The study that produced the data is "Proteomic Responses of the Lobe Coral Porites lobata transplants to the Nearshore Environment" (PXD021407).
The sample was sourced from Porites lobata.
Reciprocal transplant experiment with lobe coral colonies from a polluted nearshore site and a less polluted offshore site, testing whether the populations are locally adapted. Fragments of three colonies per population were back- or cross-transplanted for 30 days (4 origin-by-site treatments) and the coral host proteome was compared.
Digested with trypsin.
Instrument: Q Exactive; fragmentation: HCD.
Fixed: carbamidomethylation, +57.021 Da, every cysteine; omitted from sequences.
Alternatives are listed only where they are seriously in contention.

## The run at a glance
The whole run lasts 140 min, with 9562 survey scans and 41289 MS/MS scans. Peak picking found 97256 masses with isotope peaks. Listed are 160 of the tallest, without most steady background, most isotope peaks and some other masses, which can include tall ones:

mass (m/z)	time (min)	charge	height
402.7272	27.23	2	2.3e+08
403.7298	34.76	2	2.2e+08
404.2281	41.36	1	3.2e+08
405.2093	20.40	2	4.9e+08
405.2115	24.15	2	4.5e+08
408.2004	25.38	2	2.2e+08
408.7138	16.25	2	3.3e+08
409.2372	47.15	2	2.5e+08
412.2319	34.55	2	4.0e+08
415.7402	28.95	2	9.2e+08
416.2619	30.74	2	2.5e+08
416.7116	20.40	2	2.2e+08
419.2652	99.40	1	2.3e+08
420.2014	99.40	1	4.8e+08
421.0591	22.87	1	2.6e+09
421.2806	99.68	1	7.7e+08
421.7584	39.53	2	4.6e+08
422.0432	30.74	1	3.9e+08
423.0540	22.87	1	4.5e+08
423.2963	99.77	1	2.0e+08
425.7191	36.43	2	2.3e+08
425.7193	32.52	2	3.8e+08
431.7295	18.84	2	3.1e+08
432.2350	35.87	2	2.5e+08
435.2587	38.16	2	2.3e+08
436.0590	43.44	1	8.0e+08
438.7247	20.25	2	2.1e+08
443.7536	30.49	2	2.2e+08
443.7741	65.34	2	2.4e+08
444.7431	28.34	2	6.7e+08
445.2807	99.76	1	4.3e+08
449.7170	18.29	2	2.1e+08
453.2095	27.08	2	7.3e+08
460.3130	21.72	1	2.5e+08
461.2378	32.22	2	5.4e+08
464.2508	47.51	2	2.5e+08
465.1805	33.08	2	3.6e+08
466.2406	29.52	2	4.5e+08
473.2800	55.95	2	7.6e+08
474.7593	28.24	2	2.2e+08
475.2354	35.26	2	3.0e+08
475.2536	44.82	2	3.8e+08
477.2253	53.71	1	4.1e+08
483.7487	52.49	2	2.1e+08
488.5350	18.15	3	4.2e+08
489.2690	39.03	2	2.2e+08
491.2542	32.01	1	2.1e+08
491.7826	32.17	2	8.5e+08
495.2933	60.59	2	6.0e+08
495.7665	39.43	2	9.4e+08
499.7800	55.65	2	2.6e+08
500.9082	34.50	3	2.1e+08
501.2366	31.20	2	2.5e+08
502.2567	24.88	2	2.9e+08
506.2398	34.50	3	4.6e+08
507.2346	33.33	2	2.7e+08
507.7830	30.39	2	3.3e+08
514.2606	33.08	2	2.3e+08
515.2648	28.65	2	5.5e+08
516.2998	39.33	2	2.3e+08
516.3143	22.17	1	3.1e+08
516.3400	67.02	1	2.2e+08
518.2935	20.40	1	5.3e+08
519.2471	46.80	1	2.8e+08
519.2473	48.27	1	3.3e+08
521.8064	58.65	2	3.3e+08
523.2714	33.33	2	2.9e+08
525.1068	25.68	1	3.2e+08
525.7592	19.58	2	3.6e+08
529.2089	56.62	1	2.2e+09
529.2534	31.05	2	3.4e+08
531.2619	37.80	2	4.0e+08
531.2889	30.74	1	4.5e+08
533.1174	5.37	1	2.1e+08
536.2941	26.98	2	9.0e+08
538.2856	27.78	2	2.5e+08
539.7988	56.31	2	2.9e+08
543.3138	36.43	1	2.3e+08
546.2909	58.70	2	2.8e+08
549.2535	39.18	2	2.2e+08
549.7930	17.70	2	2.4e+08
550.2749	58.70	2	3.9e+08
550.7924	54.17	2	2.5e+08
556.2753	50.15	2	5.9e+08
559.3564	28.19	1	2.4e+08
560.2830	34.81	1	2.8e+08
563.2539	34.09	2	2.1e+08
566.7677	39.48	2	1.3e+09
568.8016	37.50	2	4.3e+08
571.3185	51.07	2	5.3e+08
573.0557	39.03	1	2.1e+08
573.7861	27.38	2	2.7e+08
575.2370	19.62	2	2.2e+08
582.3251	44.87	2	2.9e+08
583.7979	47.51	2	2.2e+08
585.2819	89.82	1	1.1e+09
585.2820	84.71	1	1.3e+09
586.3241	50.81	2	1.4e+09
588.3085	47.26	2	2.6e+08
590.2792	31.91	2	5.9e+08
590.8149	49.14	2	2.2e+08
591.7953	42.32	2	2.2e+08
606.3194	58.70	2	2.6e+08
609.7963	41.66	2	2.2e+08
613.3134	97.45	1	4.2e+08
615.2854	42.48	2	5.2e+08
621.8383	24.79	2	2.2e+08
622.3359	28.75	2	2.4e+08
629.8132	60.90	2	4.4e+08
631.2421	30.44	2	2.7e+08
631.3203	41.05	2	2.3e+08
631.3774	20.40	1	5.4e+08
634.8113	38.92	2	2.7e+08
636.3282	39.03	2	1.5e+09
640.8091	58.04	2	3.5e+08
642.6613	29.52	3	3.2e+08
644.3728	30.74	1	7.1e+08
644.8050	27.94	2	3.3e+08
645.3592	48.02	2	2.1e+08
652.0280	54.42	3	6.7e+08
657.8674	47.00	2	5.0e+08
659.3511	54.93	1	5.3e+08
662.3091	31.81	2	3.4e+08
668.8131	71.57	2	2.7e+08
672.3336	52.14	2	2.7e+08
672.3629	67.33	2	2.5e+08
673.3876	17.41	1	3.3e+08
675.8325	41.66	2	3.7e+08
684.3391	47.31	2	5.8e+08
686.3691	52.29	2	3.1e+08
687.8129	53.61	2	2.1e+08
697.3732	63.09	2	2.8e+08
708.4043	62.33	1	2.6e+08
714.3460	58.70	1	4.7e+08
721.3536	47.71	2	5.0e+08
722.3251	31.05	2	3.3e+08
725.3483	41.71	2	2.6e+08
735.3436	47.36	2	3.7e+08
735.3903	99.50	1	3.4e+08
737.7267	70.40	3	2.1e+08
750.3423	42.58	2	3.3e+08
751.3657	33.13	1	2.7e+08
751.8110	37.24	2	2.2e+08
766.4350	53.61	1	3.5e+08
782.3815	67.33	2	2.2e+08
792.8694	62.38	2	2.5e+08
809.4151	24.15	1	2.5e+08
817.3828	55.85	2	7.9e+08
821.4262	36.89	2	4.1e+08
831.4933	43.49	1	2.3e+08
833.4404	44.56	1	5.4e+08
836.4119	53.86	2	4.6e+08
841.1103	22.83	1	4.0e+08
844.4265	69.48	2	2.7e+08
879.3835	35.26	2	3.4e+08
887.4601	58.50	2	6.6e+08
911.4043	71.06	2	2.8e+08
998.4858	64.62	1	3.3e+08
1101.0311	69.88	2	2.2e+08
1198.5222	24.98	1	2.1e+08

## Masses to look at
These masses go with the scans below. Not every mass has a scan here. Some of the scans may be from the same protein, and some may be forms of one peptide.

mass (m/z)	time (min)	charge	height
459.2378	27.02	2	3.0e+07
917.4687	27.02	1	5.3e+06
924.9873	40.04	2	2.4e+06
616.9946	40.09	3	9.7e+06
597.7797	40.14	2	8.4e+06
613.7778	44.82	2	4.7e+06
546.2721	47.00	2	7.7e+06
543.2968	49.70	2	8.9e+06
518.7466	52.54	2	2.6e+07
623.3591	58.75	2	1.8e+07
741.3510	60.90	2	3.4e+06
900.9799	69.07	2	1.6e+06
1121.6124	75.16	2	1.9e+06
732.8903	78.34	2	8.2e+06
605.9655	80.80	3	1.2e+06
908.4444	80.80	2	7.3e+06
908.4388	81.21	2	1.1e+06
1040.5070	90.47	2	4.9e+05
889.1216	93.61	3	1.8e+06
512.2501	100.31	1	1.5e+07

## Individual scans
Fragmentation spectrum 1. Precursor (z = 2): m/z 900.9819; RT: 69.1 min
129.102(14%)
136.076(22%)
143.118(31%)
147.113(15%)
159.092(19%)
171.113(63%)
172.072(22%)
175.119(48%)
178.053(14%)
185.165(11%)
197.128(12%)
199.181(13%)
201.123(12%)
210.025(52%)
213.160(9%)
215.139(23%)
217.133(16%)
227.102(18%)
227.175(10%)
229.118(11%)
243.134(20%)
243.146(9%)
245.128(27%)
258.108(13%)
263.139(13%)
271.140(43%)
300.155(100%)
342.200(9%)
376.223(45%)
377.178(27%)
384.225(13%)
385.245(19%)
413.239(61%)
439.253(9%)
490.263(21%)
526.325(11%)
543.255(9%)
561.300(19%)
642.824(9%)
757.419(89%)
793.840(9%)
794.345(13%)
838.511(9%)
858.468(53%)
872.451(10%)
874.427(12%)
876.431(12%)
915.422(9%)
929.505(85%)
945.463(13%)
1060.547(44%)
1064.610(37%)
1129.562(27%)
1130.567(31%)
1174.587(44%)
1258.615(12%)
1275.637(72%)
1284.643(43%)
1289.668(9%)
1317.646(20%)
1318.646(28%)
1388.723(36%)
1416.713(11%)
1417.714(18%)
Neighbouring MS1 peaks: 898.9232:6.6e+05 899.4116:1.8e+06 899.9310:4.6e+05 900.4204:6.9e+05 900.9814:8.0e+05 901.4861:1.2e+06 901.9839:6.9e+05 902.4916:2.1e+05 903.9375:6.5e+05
What it could be:
1) AVEILTNMATPVALSDR, probability 0.99
Protein: T-complex protein 1 subunit delta (PLOB_00029426, A0ABN8NYV2)
Peaks accounted for: 175.119 is y1, 377.178 is y3, 490.263 is y4, 561.300 is y5, 757.419 is y7, 858.468 is y8, 929.505 is y9, 1060.547 is y10, 1174.587 is y11, 1275.637 is y12, 1388.723 is y13, 171.113 is b2, 300.155 is b3, 413.239 is b4, 526.325 is b5, 872.451 is b8, 1258.615 is y12-NH3, 143.118 is a2, 385.245 is a4, 197.128 is PV internal, 199.181 is IL-CO internal, 201.123 is LS internal, 215.139 is LT internal, 227.175 is IL internal, 229.118 is VE internal, 243.134 is EI internal, 342.200 is VEI internal

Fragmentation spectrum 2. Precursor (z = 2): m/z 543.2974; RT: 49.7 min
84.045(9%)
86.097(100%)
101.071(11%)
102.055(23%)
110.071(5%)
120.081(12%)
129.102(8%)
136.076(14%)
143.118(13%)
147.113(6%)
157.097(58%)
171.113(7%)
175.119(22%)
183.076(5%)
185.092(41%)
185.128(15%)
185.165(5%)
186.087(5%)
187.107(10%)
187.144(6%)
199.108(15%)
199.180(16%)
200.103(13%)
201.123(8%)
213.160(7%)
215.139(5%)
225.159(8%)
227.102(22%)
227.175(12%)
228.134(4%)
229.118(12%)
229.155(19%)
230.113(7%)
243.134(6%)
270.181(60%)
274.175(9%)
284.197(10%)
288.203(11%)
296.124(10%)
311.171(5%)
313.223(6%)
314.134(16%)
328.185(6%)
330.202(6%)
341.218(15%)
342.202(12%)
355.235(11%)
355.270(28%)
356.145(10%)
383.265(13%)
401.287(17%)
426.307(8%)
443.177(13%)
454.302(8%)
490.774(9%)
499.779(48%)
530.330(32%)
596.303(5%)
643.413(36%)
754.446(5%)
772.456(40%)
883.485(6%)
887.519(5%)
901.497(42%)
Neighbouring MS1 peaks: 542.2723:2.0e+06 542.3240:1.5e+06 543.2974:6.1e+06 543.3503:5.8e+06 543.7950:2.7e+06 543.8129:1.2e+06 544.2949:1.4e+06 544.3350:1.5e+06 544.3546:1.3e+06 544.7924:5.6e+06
What it could be:
1) SPEEIEIIR, probability 0.99
Protein: Creatinase (PLOB_00009376, A0ABN8QUB4)
Peaks accounted for: 175.119 is y1, 288.203 is y2, 401.287 is y3, 530.330 is y4, 643.413 is y5, 772.456 is y6, 901.497 is y7, 499.779 is y8 2+, 185.092 is b2, 314.134 is b3, 443.177 is b4, 754.446 is y6-H2O, 883.485 is y7-H2O, 490.774 is y8-H2O 2+, 296.124 is b3-H2O, 157.097 is a2, 199.108 is PE-CO internal, 199.180 is II-CO internal, 215.139 is EI-CO internal, 227.102 is PE internal, 227.175 is II internal, 243.134 is EI internal, 356.145 is PEE internal, 84.045 is E-H2O immonium, 86.097 is L/I immonium, 102.055 is E immonium

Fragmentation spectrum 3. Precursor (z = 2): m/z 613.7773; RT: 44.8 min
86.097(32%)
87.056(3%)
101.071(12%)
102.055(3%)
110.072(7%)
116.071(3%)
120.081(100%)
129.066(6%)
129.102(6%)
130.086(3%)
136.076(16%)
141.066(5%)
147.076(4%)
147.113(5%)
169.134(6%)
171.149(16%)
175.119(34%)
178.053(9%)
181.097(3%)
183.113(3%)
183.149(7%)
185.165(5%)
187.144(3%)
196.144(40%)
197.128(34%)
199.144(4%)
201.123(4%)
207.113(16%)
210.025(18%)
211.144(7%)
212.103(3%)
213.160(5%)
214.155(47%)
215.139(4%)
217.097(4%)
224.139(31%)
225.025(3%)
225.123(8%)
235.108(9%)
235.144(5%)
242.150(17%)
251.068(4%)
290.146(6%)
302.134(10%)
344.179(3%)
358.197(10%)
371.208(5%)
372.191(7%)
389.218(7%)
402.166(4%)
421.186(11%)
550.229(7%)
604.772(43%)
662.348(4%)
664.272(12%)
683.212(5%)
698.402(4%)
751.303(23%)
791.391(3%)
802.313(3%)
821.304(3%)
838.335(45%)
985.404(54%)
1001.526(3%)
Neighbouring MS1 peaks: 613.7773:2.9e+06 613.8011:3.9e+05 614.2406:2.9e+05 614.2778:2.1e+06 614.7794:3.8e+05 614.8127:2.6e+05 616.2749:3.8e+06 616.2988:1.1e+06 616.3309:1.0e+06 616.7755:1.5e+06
What it could be:
1) QLFSSNEMDR, probability 0.99
Protein: Creatinase (PLOB_00009376, A0ABN8QUB4)
Peaks accounted for: 175.119 is y1, 290.146 is y2, 421.186 is y3, 550.229 is y4, 664.272 is y5, 751.303 is y6, 838.335 is y7, 985.404 is y8, 242.150 is b2, 389.218 is b3, 821.304 is y7-NH3, 224.139 is b2-H2O, 225.123 is b2-NH3, 371.208 is b3-H2O, 372.191 is b3-NH3, 101.071 is a1, 214.155 is a2, 604.772 is precursor-H2O 2+, 207.113 is FS-CO internal, 217.097 is FS-H2O internal, 235.108 is FS internal, 86.097 is L/I immonium, 87.056 is N immonium, 102.055 is E immonium, 120.081 is F immonium

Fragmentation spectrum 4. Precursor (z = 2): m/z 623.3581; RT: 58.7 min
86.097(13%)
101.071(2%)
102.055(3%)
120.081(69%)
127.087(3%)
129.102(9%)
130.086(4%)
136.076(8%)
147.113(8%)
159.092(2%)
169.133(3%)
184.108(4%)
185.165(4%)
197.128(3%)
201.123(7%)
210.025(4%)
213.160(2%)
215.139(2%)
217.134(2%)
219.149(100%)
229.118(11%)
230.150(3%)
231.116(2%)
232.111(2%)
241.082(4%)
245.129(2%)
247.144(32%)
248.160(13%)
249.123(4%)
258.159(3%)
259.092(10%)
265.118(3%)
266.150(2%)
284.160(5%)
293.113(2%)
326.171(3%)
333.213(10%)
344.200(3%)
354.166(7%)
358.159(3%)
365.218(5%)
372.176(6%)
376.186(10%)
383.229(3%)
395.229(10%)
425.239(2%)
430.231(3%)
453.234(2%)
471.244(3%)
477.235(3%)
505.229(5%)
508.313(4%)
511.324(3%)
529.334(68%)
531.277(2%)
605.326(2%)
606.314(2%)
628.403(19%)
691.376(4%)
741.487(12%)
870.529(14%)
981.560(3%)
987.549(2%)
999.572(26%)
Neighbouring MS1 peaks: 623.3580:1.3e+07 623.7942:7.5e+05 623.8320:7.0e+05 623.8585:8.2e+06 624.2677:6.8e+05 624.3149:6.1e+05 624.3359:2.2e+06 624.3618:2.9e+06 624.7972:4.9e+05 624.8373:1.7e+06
What it could be:
1) FVEEIVPVSVK, probability 0.99
Protein: SAM-dependent methyltransferase TRM5/TYW2-type domain-containing protein (PLOB_00008701, A0ABN8QSI3)
Peaks accounted for: 147.113 is y1, 333.213 is y3, 529.334 is y5, 628.403 is y6, 741.487 is y7, 870.529 is y8, 999.572 is y9, 247.144 is b2, 376.186 is b3, 505.229 is b4, 129.102 is y1-H2O, 130.086 is y1-NH3, 511.324 is y5-H2O, 981.560 is y9-H2O, 219.149 is a2, 477.235 is a4, 169.133 is VP-CO internal, 185.165 is IV-CO internal, 197.128 is VP internal, 201.123 is VE-CO internal, 213.160 is IV internal, 229.118 is VE internal, 241.082 is EE-H2O internal, 259.092 is EE internal, 266.150 is PVS-H2O internal, 284.160 is PVS internal, 354.166 is EEI-H2O internal, 358.159 is VEE internal, 372.176 is EEI internal, 383.229 is VPVS internal, 471.244 is VEEI internal, 86.097 is L/I immonium, 102.055 is E immonium, 120.081 is F immonium

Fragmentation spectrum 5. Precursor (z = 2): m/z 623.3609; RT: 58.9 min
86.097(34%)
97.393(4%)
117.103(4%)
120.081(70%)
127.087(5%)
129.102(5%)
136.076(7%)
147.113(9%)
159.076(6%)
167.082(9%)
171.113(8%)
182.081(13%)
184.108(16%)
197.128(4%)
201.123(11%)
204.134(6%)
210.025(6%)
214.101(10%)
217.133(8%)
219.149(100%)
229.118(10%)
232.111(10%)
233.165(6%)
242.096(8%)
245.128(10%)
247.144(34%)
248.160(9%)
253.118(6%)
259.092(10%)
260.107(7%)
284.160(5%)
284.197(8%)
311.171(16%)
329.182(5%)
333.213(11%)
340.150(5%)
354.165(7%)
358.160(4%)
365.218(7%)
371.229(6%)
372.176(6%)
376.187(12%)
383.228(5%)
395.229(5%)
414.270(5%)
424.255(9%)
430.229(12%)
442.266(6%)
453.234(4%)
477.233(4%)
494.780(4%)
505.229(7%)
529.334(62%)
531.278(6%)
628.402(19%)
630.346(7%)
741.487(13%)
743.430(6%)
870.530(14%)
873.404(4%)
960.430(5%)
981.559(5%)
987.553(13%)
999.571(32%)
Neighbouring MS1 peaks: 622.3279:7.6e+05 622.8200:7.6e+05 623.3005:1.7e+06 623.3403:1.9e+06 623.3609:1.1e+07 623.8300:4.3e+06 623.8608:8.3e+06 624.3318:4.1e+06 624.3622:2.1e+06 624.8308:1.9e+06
Same precursor as scan 4 and at about the same time. Shared peaks include scan 4's b4, y1, y3, y5, y6, y7, y8 and y9.
What it could be:
1) FVEEIVPVSVK, probability 0.99
Protein: SAM-dependent methyltransferase TRM5/TYW2-type domain-containing protein (PLOB_00008701, A0ABN8QSI3)
Peaks accounted for: 147.113 is y1, 333.213 is y3, 529.334 is y5, 628.402 is y6, 741.487 is y7, 870.530 is y8, 999.571 is y9, 247.144 is b2, 376.187 is b3, 505.229 is b4, 129.102 is y1-H2O, 414.270 is y4-H2O, 981.559 is y9-H2O, 219.149 is a2, 477.233 is a4, 197.128 is VP internal, 201.123 is VE-CO internal, 229.118 is VE internal, 259.092 is EE internal, 284.160 is PVS internal, 340.150 is VEE-H2O internal, 354.165 is EEI-H2O internal, 358.160 is VEE internal, 372.176 is EEI internal, 383.228 is VPVS internal, 86.097 is L/I immonium, 120.081 is F immonium

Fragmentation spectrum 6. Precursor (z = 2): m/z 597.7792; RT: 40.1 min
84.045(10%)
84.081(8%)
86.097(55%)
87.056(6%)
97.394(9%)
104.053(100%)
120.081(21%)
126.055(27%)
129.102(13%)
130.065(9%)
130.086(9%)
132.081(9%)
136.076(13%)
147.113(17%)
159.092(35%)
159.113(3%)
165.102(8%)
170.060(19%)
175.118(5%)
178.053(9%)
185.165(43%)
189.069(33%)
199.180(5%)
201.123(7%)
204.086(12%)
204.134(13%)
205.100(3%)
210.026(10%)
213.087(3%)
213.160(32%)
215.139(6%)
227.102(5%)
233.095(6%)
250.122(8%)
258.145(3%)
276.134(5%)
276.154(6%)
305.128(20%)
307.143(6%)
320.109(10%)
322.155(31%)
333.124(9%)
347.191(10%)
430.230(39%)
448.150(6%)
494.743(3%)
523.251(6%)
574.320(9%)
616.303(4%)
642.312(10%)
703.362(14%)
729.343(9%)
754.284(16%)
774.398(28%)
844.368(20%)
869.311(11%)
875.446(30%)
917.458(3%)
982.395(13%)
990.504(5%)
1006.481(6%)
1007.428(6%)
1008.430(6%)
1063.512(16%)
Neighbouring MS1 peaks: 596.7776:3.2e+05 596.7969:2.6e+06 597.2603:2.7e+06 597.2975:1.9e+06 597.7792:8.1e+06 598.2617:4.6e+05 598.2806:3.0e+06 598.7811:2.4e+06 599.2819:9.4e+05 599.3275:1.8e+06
What it could be:
1) MGMTAENLAEK, probability 0.99
Protein: SAM-dependent methyltransferase TRM5/TYW2-type domain-containing protein (PLOB_00008701, A0ABN8QSI3)
Peaks accounted for: 147.113 is y1, 276.154 is y2, 347.191 is y3, 574.320 is y5, 703.362 is y6, 774.398 is y7, 875.446 is y8, 1006.481 is y9, 1063.512 is y10, 189.069 is b2, 320.109 is b3, 129.102 is y1-H2O, 130.086 is y1-NH3, 258.145 is y2-H2O, 494.743 is y9-H2O 2+, 523.251 is y10-H2O 2+, 84.045 is E-H2O immonium, 84.081 is K-NH3 immonium, 86.097 is L/I immonium, 87.056 is N immonium, 104.053 is M immonium

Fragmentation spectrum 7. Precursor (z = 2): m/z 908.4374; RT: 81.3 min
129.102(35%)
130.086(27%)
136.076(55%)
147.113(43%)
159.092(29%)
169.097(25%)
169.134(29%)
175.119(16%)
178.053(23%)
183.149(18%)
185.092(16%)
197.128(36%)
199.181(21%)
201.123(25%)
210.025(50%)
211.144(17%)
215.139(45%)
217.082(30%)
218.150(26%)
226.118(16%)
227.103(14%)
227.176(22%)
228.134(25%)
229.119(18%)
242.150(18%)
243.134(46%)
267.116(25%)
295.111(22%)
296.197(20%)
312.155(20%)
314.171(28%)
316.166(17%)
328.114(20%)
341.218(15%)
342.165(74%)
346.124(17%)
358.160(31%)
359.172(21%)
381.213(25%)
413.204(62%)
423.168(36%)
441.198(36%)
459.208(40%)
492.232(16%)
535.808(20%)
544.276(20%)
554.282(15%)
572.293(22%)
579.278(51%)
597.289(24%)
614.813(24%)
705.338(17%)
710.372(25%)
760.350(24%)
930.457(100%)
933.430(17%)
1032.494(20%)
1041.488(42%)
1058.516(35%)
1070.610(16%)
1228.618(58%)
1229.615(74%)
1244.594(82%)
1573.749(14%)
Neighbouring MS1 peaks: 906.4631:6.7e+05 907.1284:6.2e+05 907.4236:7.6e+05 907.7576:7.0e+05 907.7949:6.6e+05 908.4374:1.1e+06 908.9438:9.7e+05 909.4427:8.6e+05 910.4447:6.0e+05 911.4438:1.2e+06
What it could be:
1) LEDTLWQGLTDYYAK, probability 0.90
Protein: SAM-dependent methyltransferase TRM5/TYW2-type domain-containing protein (PLOB_00008701, A0ABN8QSI3)
Peaks accounted for: 147.113 is y1, 218.150 is y2, 381.213 is y3, 544.276 is y4, 760.350 is y6, 930.457 is y8, 1058.516 is y9, 1244.594 is y10, 1573.749 is y13, 243.134 is b2, 358.160 is b3, 459.208 is b4, 572.293 is b5, 129.102 is y1-H2O, 130.086 is y1-NH3, 201.123 is y2-NH3, 1041.488 is y9-NH3, 441.198 is b4-H2O, 554.282 is b5-H2O, 215.139 is a2, 217.082 is DT internal, 328.114 is EDT-H2O internal, 346.124 is EDT internal, 136.076 is Y immonium, 159.092 is W immonium

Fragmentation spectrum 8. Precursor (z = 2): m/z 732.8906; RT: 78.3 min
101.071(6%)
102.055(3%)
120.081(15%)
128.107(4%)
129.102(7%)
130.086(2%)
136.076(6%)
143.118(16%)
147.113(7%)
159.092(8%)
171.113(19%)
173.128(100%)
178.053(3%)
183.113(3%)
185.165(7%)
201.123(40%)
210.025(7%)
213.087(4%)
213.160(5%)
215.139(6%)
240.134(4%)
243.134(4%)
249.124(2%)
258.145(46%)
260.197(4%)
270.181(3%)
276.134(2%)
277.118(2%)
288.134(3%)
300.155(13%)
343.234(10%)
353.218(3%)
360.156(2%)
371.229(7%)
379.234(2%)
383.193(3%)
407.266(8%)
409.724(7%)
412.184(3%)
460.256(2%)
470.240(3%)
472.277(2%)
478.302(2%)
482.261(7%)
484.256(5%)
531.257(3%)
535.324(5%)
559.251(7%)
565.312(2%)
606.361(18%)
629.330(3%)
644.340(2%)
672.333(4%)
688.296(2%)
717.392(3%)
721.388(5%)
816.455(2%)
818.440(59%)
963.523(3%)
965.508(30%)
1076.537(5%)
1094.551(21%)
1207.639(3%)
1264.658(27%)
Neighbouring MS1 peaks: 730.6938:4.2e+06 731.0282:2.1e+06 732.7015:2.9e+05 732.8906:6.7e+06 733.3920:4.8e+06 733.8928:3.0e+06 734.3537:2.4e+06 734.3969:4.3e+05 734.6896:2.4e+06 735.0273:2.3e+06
What it could be:
1) TVGLEFPDAGAFLK, probability 0.99
Protein: Creatinase (PLOB_00009376, A0ABN8QUB4)
Peaks accounted for: 147.113 is y1, 260.197 is y2, 407.266 is y3, 478.302 is y4, 535.324 is y5, 606.361 is y6, 721.388 is y7, 818.440 is y8, 409.724 is y8 2+, 965.508 is y9, 1094.551 is y10, 1207.639 is y11, 1264.658 is y12, 201.123 is b2, 258.145 is b3, 371.229 is b4, 129.102 is y1-H2O, 130.086 is y1-NH3, 1076.537 is y10-H2O, 183.113 is b2-H2O, 240.134 is b3-H2O, 353.218 is b4-H2O, 482.261 is b5-H2O, 629.330 is b6-H2O, 173.128 is a2, 343.234 is a4, 143.118 is GL-CO internal, 171.113 is GL internal, 213.087 is PD internal, 215.139 is LE-CO internal, 243.134 is LE internal, 249.124 is EF-CO internal, 270.181 is VGL internal, 276.134 is GAF internal, 277.118 is EF internal, 300.155 is GLE internal, 360.156 is FPD internal, 412.184 is PDAGA internal, 559.251 is PDAGAF internal, 102.055 is E immonium, 120.081 is F immonium

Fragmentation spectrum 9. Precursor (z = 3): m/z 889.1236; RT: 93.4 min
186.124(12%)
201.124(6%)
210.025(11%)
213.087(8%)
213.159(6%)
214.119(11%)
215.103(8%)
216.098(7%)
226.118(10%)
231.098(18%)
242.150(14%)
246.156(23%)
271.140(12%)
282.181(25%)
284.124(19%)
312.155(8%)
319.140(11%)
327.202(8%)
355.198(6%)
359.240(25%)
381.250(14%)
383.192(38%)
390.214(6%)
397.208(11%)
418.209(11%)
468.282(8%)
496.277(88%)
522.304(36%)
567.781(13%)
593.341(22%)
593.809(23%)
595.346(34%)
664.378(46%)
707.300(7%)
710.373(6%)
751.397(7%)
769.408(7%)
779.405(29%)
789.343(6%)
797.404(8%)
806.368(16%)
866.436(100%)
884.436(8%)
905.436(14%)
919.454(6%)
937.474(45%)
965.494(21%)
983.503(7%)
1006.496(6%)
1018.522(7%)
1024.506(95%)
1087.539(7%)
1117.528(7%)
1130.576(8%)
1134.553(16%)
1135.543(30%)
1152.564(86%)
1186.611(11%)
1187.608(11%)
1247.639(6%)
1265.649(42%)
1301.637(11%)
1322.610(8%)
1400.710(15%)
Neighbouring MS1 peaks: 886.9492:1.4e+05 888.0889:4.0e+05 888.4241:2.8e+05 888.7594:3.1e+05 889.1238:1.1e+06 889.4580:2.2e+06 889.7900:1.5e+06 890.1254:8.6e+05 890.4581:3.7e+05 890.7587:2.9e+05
What it could be:
1) VDPAIVDSSVFGNVIQSASDAAYLAR, probability 0.99
Protein: SAM-dependent methyltransferase TRM5/TYW2-type domain-containing protein (PLOB_00008701, A0ABN8QSI3)
Peaks accounted for: 246.156 is y2, 359.240 is y3, 522.304 is y4, 593.341 is y5, 664.378 is y6, 779.405 is y7, 866.436 is y8, 937.474 is y9, 1024.506 is y10, 1152.564 is y11, 1265.649 is y12, 215.103 is b2, 312.155 is b3, 383.192 is b4, 496.277 is b5, 595.346 is b6, 710.373 is b7, 797.404 is b8, 884.436 is b9, 983.503 is b10, 1130.576 is b11, 1301.637 is b13, 1400.710 is b14, 1006.496 is y10-H2O, 1134.553 is y11-H2O, 1135.543 is y11-NH3, 567.781 is y11-H2O 2+, 1247.639 is y12-H2O, 965.494 is b10-H2O, 355.198 is a4, 468.282 is a5, 769.408 is a8, 186.124 is NV-CO internal, 213.087 is DP internal, 213.159 is IV internal, 214.119 is NV internal, 216.098 is QS internal, 242.150 is IQ internal, 271.140 is GNV internal, 282.181 is PAI internal, 284.124 is DPA internal, 319.140 is FGN internal, 327.202 is NVI internal, 381.250 is PAIV internal, 397.208 is DPAI internal, 418.209 is VFGN internal

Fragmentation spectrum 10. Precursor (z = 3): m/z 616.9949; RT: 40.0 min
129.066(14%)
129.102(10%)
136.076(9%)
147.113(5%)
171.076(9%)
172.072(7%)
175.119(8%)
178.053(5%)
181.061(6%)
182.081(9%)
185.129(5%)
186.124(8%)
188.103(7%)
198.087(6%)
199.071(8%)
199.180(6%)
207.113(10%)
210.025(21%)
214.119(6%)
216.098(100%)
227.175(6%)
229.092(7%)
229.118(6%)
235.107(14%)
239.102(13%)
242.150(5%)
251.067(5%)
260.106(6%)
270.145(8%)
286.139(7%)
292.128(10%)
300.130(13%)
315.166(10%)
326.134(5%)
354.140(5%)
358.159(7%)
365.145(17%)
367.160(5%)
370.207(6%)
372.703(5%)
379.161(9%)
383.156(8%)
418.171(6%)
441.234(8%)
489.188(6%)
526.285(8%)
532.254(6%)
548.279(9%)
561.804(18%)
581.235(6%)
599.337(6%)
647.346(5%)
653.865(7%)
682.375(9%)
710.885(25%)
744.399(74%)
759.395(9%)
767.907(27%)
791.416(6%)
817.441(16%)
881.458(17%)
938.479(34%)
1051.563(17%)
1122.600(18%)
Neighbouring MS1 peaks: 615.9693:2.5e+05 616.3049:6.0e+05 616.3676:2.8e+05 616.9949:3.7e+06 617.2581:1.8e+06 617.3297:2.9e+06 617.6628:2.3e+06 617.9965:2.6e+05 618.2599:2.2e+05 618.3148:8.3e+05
What it could be:
1) TNVNGGAIALGHPVGTSGAR, probability 0.99
Protein: SAM-dependent methyltransferase TRM5/TYW2-type domain-containing protein (PLOB_00008701, A0ABN8QSI3)
Peaks accounted for: 175.119 is y1, 548.279 is y6, 647.346 is y7, 744.399 is y8, 372.703 is y8 2+, 881.458 is y9, 441.234 is y9 2+, 938.479 is y10, 1051.563 is y11, 526.285 is y11 2+, 1122.600 is y12, 561.804 is y12 2+, 653.865 is y14 2+, 682.375 is y15 2+, 710.885 is y16 2+, 767.907 is y17 2+, 817.441 is y18 2+, 216.098 is b2, 315.166 is b3, 759.395 is y17-NH3 2+, 198.087 is b2-H2O, 199.071 is b2-NH3, 188.103 is a2, 129.066 is GA internal, 172.072 is NG internal, 185.129 is AI internal, 186.124 is NV-CO internal, 214.119 is NV internal, 229.092 is NGG internal, 242.150 is GAI internal, 300.130 is NGGA internal

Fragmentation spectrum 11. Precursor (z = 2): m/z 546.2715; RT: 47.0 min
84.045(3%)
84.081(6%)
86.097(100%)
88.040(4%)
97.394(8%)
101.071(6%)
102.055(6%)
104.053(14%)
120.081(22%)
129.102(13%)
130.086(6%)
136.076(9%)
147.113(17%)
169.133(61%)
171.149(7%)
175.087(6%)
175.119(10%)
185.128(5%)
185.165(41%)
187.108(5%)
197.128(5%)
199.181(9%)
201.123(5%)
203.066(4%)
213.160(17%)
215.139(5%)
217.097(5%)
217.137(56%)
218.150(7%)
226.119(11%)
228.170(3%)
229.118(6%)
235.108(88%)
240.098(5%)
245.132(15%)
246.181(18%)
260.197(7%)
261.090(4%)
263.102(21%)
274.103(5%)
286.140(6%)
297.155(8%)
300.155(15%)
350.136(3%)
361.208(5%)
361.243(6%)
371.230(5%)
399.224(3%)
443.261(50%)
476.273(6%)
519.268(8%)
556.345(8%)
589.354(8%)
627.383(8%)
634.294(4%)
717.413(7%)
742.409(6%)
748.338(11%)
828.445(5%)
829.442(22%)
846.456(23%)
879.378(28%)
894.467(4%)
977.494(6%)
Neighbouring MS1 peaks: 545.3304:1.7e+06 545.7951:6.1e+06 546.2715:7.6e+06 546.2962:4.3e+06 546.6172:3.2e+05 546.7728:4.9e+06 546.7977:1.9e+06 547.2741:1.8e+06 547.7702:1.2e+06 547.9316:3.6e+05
What it could be:
1) DFSDALPQAK, probability 0.99
Protein: Creatinase (PLOB_00009376, A0ABN8QUB4)
Peaks accounted for: 147.113 is y1, 218.150 is y2, 443.261 is y4, 556.345 is y5, 627.383 is y6, 742.409 is y7, 829.442 is y8, 263.102 is b2, 350.136 is b3, 129.102 is y1-H2O, 130.086 is y1-NH3, 201.123 is y2-NH3, 88.040 is a1, 235.108 is a2, 185.128 is AL internal, 203.066 is SD internal, 226.119 is PQ internal, 274.103 is SDA internal, 297.155 is PQA internal, 300.155 is DAL internal, 84.045 is Q-NH3 immonium, 84.081 is K-NH3 immonium, 86.097 is L/I immonium, 101.071 is Q immonium, 120.081 is F immonium
Probably co-isolated: LMEQIDTIK, charge 2, m/z 545.80; its peaks: 245.132 is b2, 260.197 is y2, 361.243 is y3, 476.273 is y4, 589.354 is y5, 717.413 is y6, 846.456 is y7, 977.494 is y8

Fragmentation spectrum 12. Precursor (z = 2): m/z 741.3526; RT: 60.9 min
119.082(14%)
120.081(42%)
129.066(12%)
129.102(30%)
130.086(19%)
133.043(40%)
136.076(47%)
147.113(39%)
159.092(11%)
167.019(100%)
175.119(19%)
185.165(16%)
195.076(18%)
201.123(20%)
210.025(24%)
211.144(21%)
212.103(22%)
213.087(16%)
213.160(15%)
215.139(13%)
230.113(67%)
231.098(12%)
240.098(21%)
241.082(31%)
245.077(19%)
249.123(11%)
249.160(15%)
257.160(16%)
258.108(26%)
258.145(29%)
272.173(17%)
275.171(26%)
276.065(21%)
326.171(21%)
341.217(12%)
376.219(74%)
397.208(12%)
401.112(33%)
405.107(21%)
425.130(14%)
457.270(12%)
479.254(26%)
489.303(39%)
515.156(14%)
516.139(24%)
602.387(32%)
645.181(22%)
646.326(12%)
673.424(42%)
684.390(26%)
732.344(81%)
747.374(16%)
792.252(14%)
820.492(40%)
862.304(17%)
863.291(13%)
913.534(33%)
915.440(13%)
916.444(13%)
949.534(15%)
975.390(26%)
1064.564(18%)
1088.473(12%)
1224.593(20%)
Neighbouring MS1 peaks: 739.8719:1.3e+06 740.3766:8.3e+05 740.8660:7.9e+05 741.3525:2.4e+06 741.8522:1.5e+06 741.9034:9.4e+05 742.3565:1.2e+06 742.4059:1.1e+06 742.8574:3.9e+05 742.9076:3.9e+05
What it could be:
1) QECDEFALLTQK, probability 0.99
Protein: SAM-dependent methyltransferase TRM5/TYW2-type domain-containing protein (PLOB_00008701, A0ABN8QSI3)
Peaks accounted for: 147.113 is y1, 275.171 is y2, 376.219 is y3, 489.303 is y4, 602.387 is y5, 673.424 is y6, 820.492 is y7, 949.534 is y8, 1064.564 is y9, 1224.593 is y10, 258.108 is b2, 129.102 is y1-H2O, 130.086 is y1-NH3, 257.160 is y2-H2O, 258.145 is y2-NH3, 240.098 is b2-H2O, 241.082 is b2-NH3, 401.112 is b3-NH3, 515.156 is b4-H2O, 516.139 is b4-NH3, 645.181 is b5-NH3, 792.252 is b6-NH3, 862.304 is b7-H2O, 863.291 is b7-NH3, 975.390 is b8-H2O, 1088.473 is b9-H2O, 230.113 is a2, 732.344 is precursor-H2O 2+, 215.139 is LT internal, 245.077 is DE internal, 276.065 is CD internal, 405.107 is ECD internal, 120.081 is F immonium, 133.043 is C(cam) immonium

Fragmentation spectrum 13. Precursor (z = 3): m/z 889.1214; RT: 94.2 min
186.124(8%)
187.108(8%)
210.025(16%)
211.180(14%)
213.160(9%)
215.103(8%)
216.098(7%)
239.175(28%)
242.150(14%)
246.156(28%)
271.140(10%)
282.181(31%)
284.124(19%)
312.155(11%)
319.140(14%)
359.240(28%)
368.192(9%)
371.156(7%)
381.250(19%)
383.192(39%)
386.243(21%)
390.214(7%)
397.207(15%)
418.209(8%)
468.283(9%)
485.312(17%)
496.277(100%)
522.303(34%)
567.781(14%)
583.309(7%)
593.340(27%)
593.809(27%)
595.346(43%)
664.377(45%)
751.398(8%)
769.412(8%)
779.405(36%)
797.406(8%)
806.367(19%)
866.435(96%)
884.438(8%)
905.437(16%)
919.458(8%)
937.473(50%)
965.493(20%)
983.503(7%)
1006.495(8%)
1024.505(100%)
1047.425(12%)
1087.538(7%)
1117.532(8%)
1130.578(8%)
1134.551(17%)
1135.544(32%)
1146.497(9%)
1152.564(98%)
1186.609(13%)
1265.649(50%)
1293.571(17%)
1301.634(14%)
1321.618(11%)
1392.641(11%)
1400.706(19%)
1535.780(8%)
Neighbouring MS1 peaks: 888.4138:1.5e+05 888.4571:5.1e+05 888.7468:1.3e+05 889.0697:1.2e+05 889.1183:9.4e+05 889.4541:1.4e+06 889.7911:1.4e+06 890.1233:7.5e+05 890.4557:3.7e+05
The same precursor as scan 9. Shared peaks include that scan's y5, y6, y7, y8, y9, y10, y11 and y12.
What it could be:
1) VDPAIVDSSVFGNVIQSASDAAYLAR, probability 0.99
Protein: SAM-dependent methyltransferase TRM5/TYW2-type domain-containing protein (PLOB_00008701, A0ABN8QSI3)
Peaks accounted for: 246.156 is y2, 359.240 is y3, 522.303 is y4, 593.340 is y5, 664.377 is y6, 779.405 is y7, 866.435 is y8, 937.473 is y9, 1024.505 is y10, 1152.564 is y11, 1265.649 is y12, 1535.780 is y15, 215.103 is b2, 312.155 is b3, 383.192 is b4, 496.277 is b5, 595.346 is b6, 797.406 is b8, 884.438 is b9, 983.503 is b10, 1130.578 is b11, 1301.634 is b13, 1400.706 is b14, 919.458 is y9-H2O, 1006.495 is y10-H2O, 1134.551 is y11-H2O, 1135.544 is y11-NH3, 567.781 is y11-H2O 2+, 965.493 is b10-H2O, 187.108 is a2, 468.283 is a5, 769.412 is a8, 213.160 is IV internal, 216.098 is QS internal, 242.150 is IQ internal, 271.140 is GNV internal, 282.181 is PAI internal, 284.124 is DPA internal, 319.140 is FGN internal, 381.250 is PAIV internal, 397.207 is DPAI internal, 418.209 is VFGN internal, 583.309 is PAIVDS internal

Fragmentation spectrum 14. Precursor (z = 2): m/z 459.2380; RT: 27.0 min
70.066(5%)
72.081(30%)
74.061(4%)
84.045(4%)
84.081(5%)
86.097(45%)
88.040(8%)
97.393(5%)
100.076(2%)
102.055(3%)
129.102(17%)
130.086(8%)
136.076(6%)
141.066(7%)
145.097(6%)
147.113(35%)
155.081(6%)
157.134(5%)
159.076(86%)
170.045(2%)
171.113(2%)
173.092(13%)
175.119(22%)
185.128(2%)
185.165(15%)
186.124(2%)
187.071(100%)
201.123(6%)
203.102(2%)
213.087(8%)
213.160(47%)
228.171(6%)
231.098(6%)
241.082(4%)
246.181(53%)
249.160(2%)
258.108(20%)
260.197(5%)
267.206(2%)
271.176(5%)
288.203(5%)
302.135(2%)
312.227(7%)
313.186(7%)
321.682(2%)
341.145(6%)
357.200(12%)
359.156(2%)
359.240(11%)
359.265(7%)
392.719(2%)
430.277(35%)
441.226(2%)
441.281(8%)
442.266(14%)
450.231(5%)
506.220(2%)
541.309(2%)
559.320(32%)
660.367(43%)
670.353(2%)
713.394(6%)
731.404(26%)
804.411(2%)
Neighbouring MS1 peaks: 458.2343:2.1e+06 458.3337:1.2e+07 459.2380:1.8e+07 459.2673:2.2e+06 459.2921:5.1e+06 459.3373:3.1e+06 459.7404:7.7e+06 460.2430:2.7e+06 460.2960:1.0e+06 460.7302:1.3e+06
What it could be:
1) DAATEAAIR, probability 0.99
Protein: Receptor expression-enhancing protein (PLOB_00000874, A0ABN8N7M9)
Peaks accounted for: 175.119 is y1, 288.203 is y2, 359.240 is y3, 430.277 is y4, 559.320 is y5, 660.367 is y6, 731.404 is y7, 187.071 is b2, 258.108 is b3, 359.156 is b4, 271.176 is y2-NH3, 541.309 is y5-H2O, 321.682 is y6-H2O 2+, 713.394 is y7-H2O, 357.200 is y7-H2O 2+, 392.719 is y8-H2O 2+, 341.145 is b4-H2O, 88.040 is a1, 159.076 is a2, 450.231 is precursor-H2O 2+, 145.097 is AT-CO internal, 155.081 is AT-H2O internal, 157.134 is AI-CO internal, 173.092 is AT internal, 185.128 is AI internal, 203.102 is TE-CO internal, 213.087 is TE-H2O internal, 231.098 is TE internal, 302.135 is ATE internal, 74.061 is T immonium, 84.045 is E-H2O immonium, 86.097 is L/I immonium, 102.055 is E immonium

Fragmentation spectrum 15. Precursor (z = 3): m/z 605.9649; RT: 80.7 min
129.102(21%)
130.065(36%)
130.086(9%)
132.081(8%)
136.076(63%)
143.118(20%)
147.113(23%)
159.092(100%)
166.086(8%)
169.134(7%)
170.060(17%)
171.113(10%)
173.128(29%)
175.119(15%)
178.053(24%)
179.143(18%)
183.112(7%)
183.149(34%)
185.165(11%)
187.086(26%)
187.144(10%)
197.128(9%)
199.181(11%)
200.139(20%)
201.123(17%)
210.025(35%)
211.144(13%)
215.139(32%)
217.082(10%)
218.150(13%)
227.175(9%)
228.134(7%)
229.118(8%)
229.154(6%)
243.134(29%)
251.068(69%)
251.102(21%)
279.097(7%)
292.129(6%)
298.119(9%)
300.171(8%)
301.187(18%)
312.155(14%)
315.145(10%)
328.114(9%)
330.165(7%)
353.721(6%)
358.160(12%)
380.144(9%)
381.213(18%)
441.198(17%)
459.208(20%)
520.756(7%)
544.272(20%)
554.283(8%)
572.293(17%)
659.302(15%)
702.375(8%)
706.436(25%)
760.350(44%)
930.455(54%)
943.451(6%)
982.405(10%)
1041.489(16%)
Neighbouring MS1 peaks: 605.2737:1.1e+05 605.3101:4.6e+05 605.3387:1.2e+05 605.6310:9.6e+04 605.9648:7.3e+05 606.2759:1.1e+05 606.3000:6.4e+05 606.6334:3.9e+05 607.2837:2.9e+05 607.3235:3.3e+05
Same neutral mass as scan 7, at another charge. Shared peaks include that scan's b4, b5, y1, y2, y3, y4, y6 and y8.
What it could be:
1) LEDTLWQGLTDYYAK, probability 0.99
Protein: SAM-dependent methyltransferase TRM5/TYW2-type domain-containing protein (PLOB_00008701, A0ABN8QSI3)
Peaks accounted for: 147.113 is y1, 218.150 is y2, 381.213 is y3, 544.272 is y4, 659.302 is y5, 760.350 is y6, 930.455 is y8, 243.134 is b2, 358.160 is b3, 459.208 is b4, 572.293 is b5, 943.451 is b8, 129.102 is y1-H2O, 130.086 is y1-NH3, 200.139 is y2-H2O, 201.123 is y2-NH3, 1041.489 is y9-NH3, 520.756 is y9-H2O 2+, 441.198 is b4-H2O, 554.283 is b5-H2O, 215.139 is a2, 330.165 is a3, 143.118 is GL-CO internal, 171.113 is GL internal, 217.082 is DT internal, 251.102 is DY-CO internal, 279.097 is DY internal, 300.171 is LW internal, 315.145 is WQ internal, 380.144 is TDY internal, 136.076 is Y immonium, 159.092 is W immonium

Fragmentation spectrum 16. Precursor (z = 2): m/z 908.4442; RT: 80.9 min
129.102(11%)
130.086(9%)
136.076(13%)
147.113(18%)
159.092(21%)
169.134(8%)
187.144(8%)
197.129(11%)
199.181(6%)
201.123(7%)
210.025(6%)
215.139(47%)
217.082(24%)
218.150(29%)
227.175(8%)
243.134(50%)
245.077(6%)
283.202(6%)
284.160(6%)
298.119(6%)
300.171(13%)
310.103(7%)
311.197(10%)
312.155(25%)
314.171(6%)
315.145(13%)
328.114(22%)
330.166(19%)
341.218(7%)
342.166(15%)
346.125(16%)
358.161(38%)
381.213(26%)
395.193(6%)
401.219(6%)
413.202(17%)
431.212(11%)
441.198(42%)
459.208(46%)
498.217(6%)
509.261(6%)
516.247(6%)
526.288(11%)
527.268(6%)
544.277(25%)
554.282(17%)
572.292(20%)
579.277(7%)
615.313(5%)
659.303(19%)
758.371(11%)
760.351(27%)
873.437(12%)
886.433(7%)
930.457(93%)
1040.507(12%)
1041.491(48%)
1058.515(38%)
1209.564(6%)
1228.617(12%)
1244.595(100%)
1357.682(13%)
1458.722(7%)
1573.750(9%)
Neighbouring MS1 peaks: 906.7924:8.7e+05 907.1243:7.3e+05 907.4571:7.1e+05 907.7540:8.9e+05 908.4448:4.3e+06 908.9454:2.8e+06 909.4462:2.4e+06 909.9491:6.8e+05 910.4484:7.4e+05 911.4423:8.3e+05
Same neutral mass as scan 15, at another charge and at about the same time. Shared peaks include scan 15's b5, y1, y2, y3, y4, y5, y6 and y8.
What it could be:
1) LEDTLWQGLTDYYAK, probability 0.99
Protein: SAM-dependent methyltransferase TRM5/TYW2-type domain-containing protein (PLOB_00008701, A0ABN8QSI3)
Peaks accounted for: 147.113 is y1, 218.150 is y2, 381.213 is y3, 544.277 is y4, 659.303 is y5, 760.351 is y6, 873.437 is y7, 930.457 is y8, 1058.515 is y9, 1244.595 is y10, 1357.682 is y11, 1458.722 is y12, 1573.750 is y13, 243.134 is b2, 358.161 is b3, 459.208 is b4, 572.292 is b5, 758.371 is b6, 886.433 is b7, 129.102 is y1-H2O, 130.086 is y1-NH3, 201.123 is y2-NH3, 1040.507 is y9-H2O, 1041.491 is y9-NH3, 441.198 is b4-H2O, 554.282 is b5-H2O, 215.139 is a2, 330.166 is a3, 431.212 is a4, 217.082 is DT internal, 245.077 is ED internal, 300.171 is LW internal, 315.145 is WQ internal, 328.114 is EDT-H2O internal, 346.125 is EDT internal, 401.219 is TLW internal, 516.247 is DTLW internal, 136.076 is Y immonium, 159.092 is W immonium

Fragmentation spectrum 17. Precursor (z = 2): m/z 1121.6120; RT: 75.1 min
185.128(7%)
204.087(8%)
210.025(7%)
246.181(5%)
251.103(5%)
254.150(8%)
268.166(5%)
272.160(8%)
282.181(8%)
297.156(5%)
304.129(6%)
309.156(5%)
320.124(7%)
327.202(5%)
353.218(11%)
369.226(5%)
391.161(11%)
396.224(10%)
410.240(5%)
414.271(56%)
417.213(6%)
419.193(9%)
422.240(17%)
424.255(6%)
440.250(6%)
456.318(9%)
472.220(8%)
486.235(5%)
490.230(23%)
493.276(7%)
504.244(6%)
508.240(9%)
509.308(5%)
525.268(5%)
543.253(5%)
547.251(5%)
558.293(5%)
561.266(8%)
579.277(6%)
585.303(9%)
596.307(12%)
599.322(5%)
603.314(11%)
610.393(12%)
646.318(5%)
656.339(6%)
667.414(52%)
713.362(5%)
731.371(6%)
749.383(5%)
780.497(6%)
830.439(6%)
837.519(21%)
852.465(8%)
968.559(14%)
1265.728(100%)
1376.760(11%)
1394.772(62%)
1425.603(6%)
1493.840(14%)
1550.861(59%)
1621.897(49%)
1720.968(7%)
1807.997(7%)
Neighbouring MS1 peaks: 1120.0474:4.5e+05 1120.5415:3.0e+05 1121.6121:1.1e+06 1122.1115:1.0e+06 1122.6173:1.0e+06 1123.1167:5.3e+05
What it could be:
1) IASYSVAGVEPSIMGIGPVPAVK, probability 0.99
Protein: SAM-dependent methyltransferase TRM5/TYW2-type domain-containing protein (PLOB_00008701, A0ABN8QSI3)
Peaks accounted for: 246.181 is y2, 414.271 is y4, 610.393 is y6, 667.414 is y7, 780.497 is y8, 837.519 is y9, 968.559 is y10, 1265.728 is y13, 1394.772 is y14, 1493.840 is y15, 1550.861 is y16, 1621.897 is y17, 1720.968 is y18, 1807.997 is y19, 185.128 is b2, 272.160 is b3, 749.383 is b8, 1376.760 is y14-H2O, 254.150 is b3-H2O, 417.213 is b4-H2O, 504.244 is b5-H2O, 603.314 is b6-H2O, 731.371 is b8-H2O, 830.439 is b9-H2O, 251.103 is SY internal, 268.166 is IGP internal, 327.202 is VAGV internal, 486.235 is PSIMG internal, 599.322 is PSIMGI internal

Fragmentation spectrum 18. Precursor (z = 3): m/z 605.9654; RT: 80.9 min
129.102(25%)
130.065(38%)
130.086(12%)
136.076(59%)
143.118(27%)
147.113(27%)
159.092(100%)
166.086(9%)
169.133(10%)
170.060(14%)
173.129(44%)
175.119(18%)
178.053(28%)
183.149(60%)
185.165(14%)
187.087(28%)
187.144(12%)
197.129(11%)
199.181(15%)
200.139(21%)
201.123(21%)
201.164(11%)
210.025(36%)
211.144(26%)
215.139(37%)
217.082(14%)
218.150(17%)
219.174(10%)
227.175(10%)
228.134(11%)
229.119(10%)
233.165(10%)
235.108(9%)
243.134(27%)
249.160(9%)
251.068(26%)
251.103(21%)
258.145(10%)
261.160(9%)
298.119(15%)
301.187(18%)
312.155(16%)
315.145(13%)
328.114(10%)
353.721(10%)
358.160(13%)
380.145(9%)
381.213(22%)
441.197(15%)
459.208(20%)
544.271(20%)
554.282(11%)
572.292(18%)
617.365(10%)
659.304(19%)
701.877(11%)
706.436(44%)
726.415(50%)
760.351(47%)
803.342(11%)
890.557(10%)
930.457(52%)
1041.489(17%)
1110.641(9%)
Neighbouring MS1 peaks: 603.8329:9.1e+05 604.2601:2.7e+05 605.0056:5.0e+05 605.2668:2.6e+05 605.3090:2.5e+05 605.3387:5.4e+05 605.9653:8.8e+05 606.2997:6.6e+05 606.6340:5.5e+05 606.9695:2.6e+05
Same neutral mass as scan 16, in a different charge state and at about the same time. Recurring here: scan 16's b5, y1, y2, y3, y4, y5, y6 and y8.
What it could be:
1) LEDTLWQGLTDYYAK, probability 0.99
Protein: SAM-dependent methyltransferase TRM5/TYW2-type domain-containing protein (PLOB_00008701, A0ABN8QSI3)
Peaks accounted for: 147.113 is y1, 218.150 is y2, 381.213 is y3, 544.271 is y4, 659.304 is y5, 760.351 is y6, 930.457 is y8, 243.134 is b2, 358.160 is b3, 459.208 is b4, 572.292 is b5, 129.102 is y1-H2O, 130.086 is y1-NH3, 200.139 is y2-H2O, 201.123 is y2-NH3, 1041.489 is y9-NH3, 441.197 is b4-H2O, 554.282 is b5-H2O, 215.139 is a2, 380.145 is TDY internal, 136.076 is Y immonium, 159.092 is W immonium

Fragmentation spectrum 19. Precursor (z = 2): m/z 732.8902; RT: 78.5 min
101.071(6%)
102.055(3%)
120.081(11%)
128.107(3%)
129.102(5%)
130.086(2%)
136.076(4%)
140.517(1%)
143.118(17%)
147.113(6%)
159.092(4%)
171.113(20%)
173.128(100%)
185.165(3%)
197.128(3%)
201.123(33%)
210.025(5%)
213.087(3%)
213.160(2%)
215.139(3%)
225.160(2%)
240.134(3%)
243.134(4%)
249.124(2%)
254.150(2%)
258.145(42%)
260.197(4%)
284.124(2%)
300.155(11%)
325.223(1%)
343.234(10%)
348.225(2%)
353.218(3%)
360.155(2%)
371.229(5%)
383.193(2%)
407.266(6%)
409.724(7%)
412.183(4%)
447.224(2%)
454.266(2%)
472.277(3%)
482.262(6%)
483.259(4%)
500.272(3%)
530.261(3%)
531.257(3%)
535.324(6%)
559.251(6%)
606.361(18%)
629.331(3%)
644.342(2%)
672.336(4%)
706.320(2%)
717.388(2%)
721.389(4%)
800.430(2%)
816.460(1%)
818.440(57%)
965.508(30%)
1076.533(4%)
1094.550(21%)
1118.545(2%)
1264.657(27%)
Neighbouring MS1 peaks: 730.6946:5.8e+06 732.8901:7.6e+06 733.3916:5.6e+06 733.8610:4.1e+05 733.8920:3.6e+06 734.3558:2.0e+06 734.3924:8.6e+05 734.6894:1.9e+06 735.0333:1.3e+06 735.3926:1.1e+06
The same precursor as scan 8 and at about the same time. Shared peaks include scan 8's y5, y6, y7, y8, y8 2+, y9, y10 and y12.
What it could be:
1) TVGLEFPDAGAFLK, probability 0.99
Protein: Creatinase (PLOB_00009376, A0ABN8QUB4)
Peaks accounted for: 147.113 is y1, 260.197 is y2, 407.266 is y3, 535.324 is y5, 606.361 is y6, 721.389 is y7, 818.440 is y8, 409.724 is y8 2+, 965.508 is y9, 483.259 is y9 2+, 1094.550 is y10, 1264.657 is y12, 201.123 is b2, 258.145 is b3, 371.229 is b4, 500.272 is b5, 129.102 is y1-H2O, 130.086 is y1-NH3, 800.430 is y8-H2O, 1076.533 is y10-H2O, 240.134 is b3-H2O, 353.218 is b4-H2O, 482.262 is b5-H2O, 629.331 is b6-H2O, 173.128 is a2, 343.234 is a4, 472.277 is a5, 143.118 is GL-CO internal, 171.113 is GL internal, 213.087 is PD internal, 215.139 is LE-CO internal, 243.134 is LE internal, 284.124 is PDA internal, 300.155 is GLE internal, 360.155 is FPD internal, 412.183 is PDAGA internal, 447.224 is GLEF internal, 559.251 is PDAGAF internal, 102.055 is E immonium, 120.081 is F immonium

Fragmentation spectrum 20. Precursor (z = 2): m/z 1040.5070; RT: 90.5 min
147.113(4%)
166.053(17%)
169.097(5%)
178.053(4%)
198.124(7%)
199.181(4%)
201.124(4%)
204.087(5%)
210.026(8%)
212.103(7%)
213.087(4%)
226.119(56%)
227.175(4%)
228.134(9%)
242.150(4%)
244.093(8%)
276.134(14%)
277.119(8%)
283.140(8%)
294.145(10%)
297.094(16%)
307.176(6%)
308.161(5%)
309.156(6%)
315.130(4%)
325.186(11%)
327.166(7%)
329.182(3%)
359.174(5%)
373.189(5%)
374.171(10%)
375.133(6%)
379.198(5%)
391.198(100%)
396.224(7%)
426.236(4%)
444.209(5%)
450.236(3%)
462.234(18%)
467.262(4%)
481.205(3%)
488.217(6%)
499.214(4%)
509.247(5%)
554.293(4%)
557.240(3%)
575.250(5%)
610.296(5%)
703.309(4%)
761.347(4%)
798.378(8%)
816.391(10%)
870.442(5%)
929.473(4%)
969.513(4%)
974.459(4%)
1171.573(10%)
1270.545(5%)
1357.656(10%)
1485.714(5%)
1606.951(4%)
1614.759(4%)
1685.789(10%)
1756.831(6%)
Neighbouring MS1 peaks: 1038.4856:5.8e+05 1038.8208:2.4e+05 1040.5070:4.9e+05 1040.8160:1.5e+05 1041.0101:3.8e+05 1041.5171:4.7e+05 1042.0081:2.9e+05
What it could be:
1) SLQDMQLIEVNEAFAPQF, probability 0.99
Protein: SAM-dependent methyltransferase TRM5/TYW2-type domain-containing protein (PLOB_00008701, A0ABN8QSI3)
Peaks accounted for: 294.145 is y2, 391.198 is y3, 462.234 is y4, 201.124 is b2, 329.182 is b3, 444.209 is b4, 575.250 is b5, 703.309 is b6, 816.391 is b7, 929.473 is b8, 276.134 is y2-H2O, 277.119 is y2-NH3, 373.189 is y3-H2O, 374.171 is y3-NH3, 557.240 is b5-H2O, 798.378 is b7-H2O, 315.130 is NEA internal, 375.133 is QDM internal, 488.217 is LQDM internal

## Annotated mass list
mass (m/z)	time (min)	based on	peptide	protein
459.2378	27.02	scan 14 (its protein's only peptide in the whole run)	DAATEAAIR	Receptor expression-enhancing protein (A0ABN8N7M9) (rests on one peptide)
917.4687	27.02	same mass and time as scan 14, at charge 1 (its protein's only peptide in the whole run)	DAATEAAIR	Receptor expression-enhancing protein (A0ABN8N7M9) (rests on one peptide)
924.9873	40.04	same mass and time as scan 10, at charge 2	TNVNGGAIALGHPVGTSGAR	SAM-dependent methyltransferase TRM5/TYW2-type domain-containing protein (A0ABN8QSI3)
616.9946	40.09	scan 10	TNVNGGAIALGHPVGTSGAR	SAM-dependent methyltransferase TRM5/TYW2-type domain-containing protein (A0ABN8QSI3)
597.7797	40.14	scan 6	MGMTAENLAEK	SAM-dependent methyltransferase TRM5/TYW2-type domain-containing protein (A0ABN8QSI3)
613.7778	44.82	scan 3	QLFSSNEMDR	Creatinase (A0ABN8QUB4)
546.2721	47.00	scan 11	DFSDALPQAK	Creatinase (A0ABN8QUB4)
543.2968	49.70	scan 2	SPEEIEIIR	Creatinase (A0ABN8QUB4)
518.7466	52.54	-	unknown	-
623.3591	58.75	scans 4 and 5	FVEEIVPVSVK	SAM-dependent methyltransferase TRM5/TYW2-type domain-containing protein (A0ABN8QSI3)
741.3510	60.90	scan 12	QECDEFALLTQK	SAM-dependent methyltransferase TRM5/TYW2-type domain-containing protein (A0ABN8QSI3)
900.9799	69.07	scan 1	AVEILTNMATPVALSDR	T-complex protein 1 subunit delta (A0ABN8NYV2)
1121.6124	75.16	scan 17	IASYSVAGVEPSIMGIGPVPAVK	SAM-dependent methyltransferase TRM5/TYW2-type domain-containing protein (A0ABN8QSI3)
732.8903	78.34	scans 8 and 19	TVGLEFPDAGAFLK	Creatinase (A0ABN8QUB4)
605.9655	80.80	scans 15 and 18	LEDTLWQGLTDYYAK	SAM-dependent methyltransferase TRM5/TYW2-type domain-containing protein (A0ABN8QSI3)
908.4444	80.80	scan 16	LEDTLWQGLTDYYAK	SAM-dependent methyltransferase TRM5/TYW2-type domain-containing protein (A0ABN8QSI3)
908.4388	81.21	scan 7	LEDTLWQGLTDYYAK	SAM-dependent methyltransferase TRM5/TYW2-type domain-containing protein (A0ABN8QSI3)
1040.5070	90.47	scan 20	SLQDMQLIEVNEAFAPQF	SAM-dependent methyltransferase TRM5/TYW2-type domain-containing protein (A0ABN8QSI3)
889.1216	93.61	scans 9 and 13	VDPAIVDSSVFGNVIQSASDAAYLAR	SAM-dependent methyltransferase TRM5/TYW2-type domain-containing protein (A0ABN8QSI3)
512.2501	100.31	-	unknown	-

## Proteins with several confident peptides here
- Scans 2, 3, 8, 11 and 19: 4 peptides of Creatinase (PLOB_00009376, A0ABN8QUB4). These scans cover residues 41-50, 143-166 and 182-190 of its 427 residues.
- Scans 4, 5, 6, 7, 9, 10, 12, 13, 15, 16, 17, 18 and 20: 8 peptides of SAM-dependent methyltransferase TRM5/TYW2-type domain-containing protein (PLOB_00008701, A0ABN8QSI3). These scans cover residues 458-483, 556-570, 573-583, 589-600, 611-621, 691-713, 722-739 and 753-772 of its 1615 residues.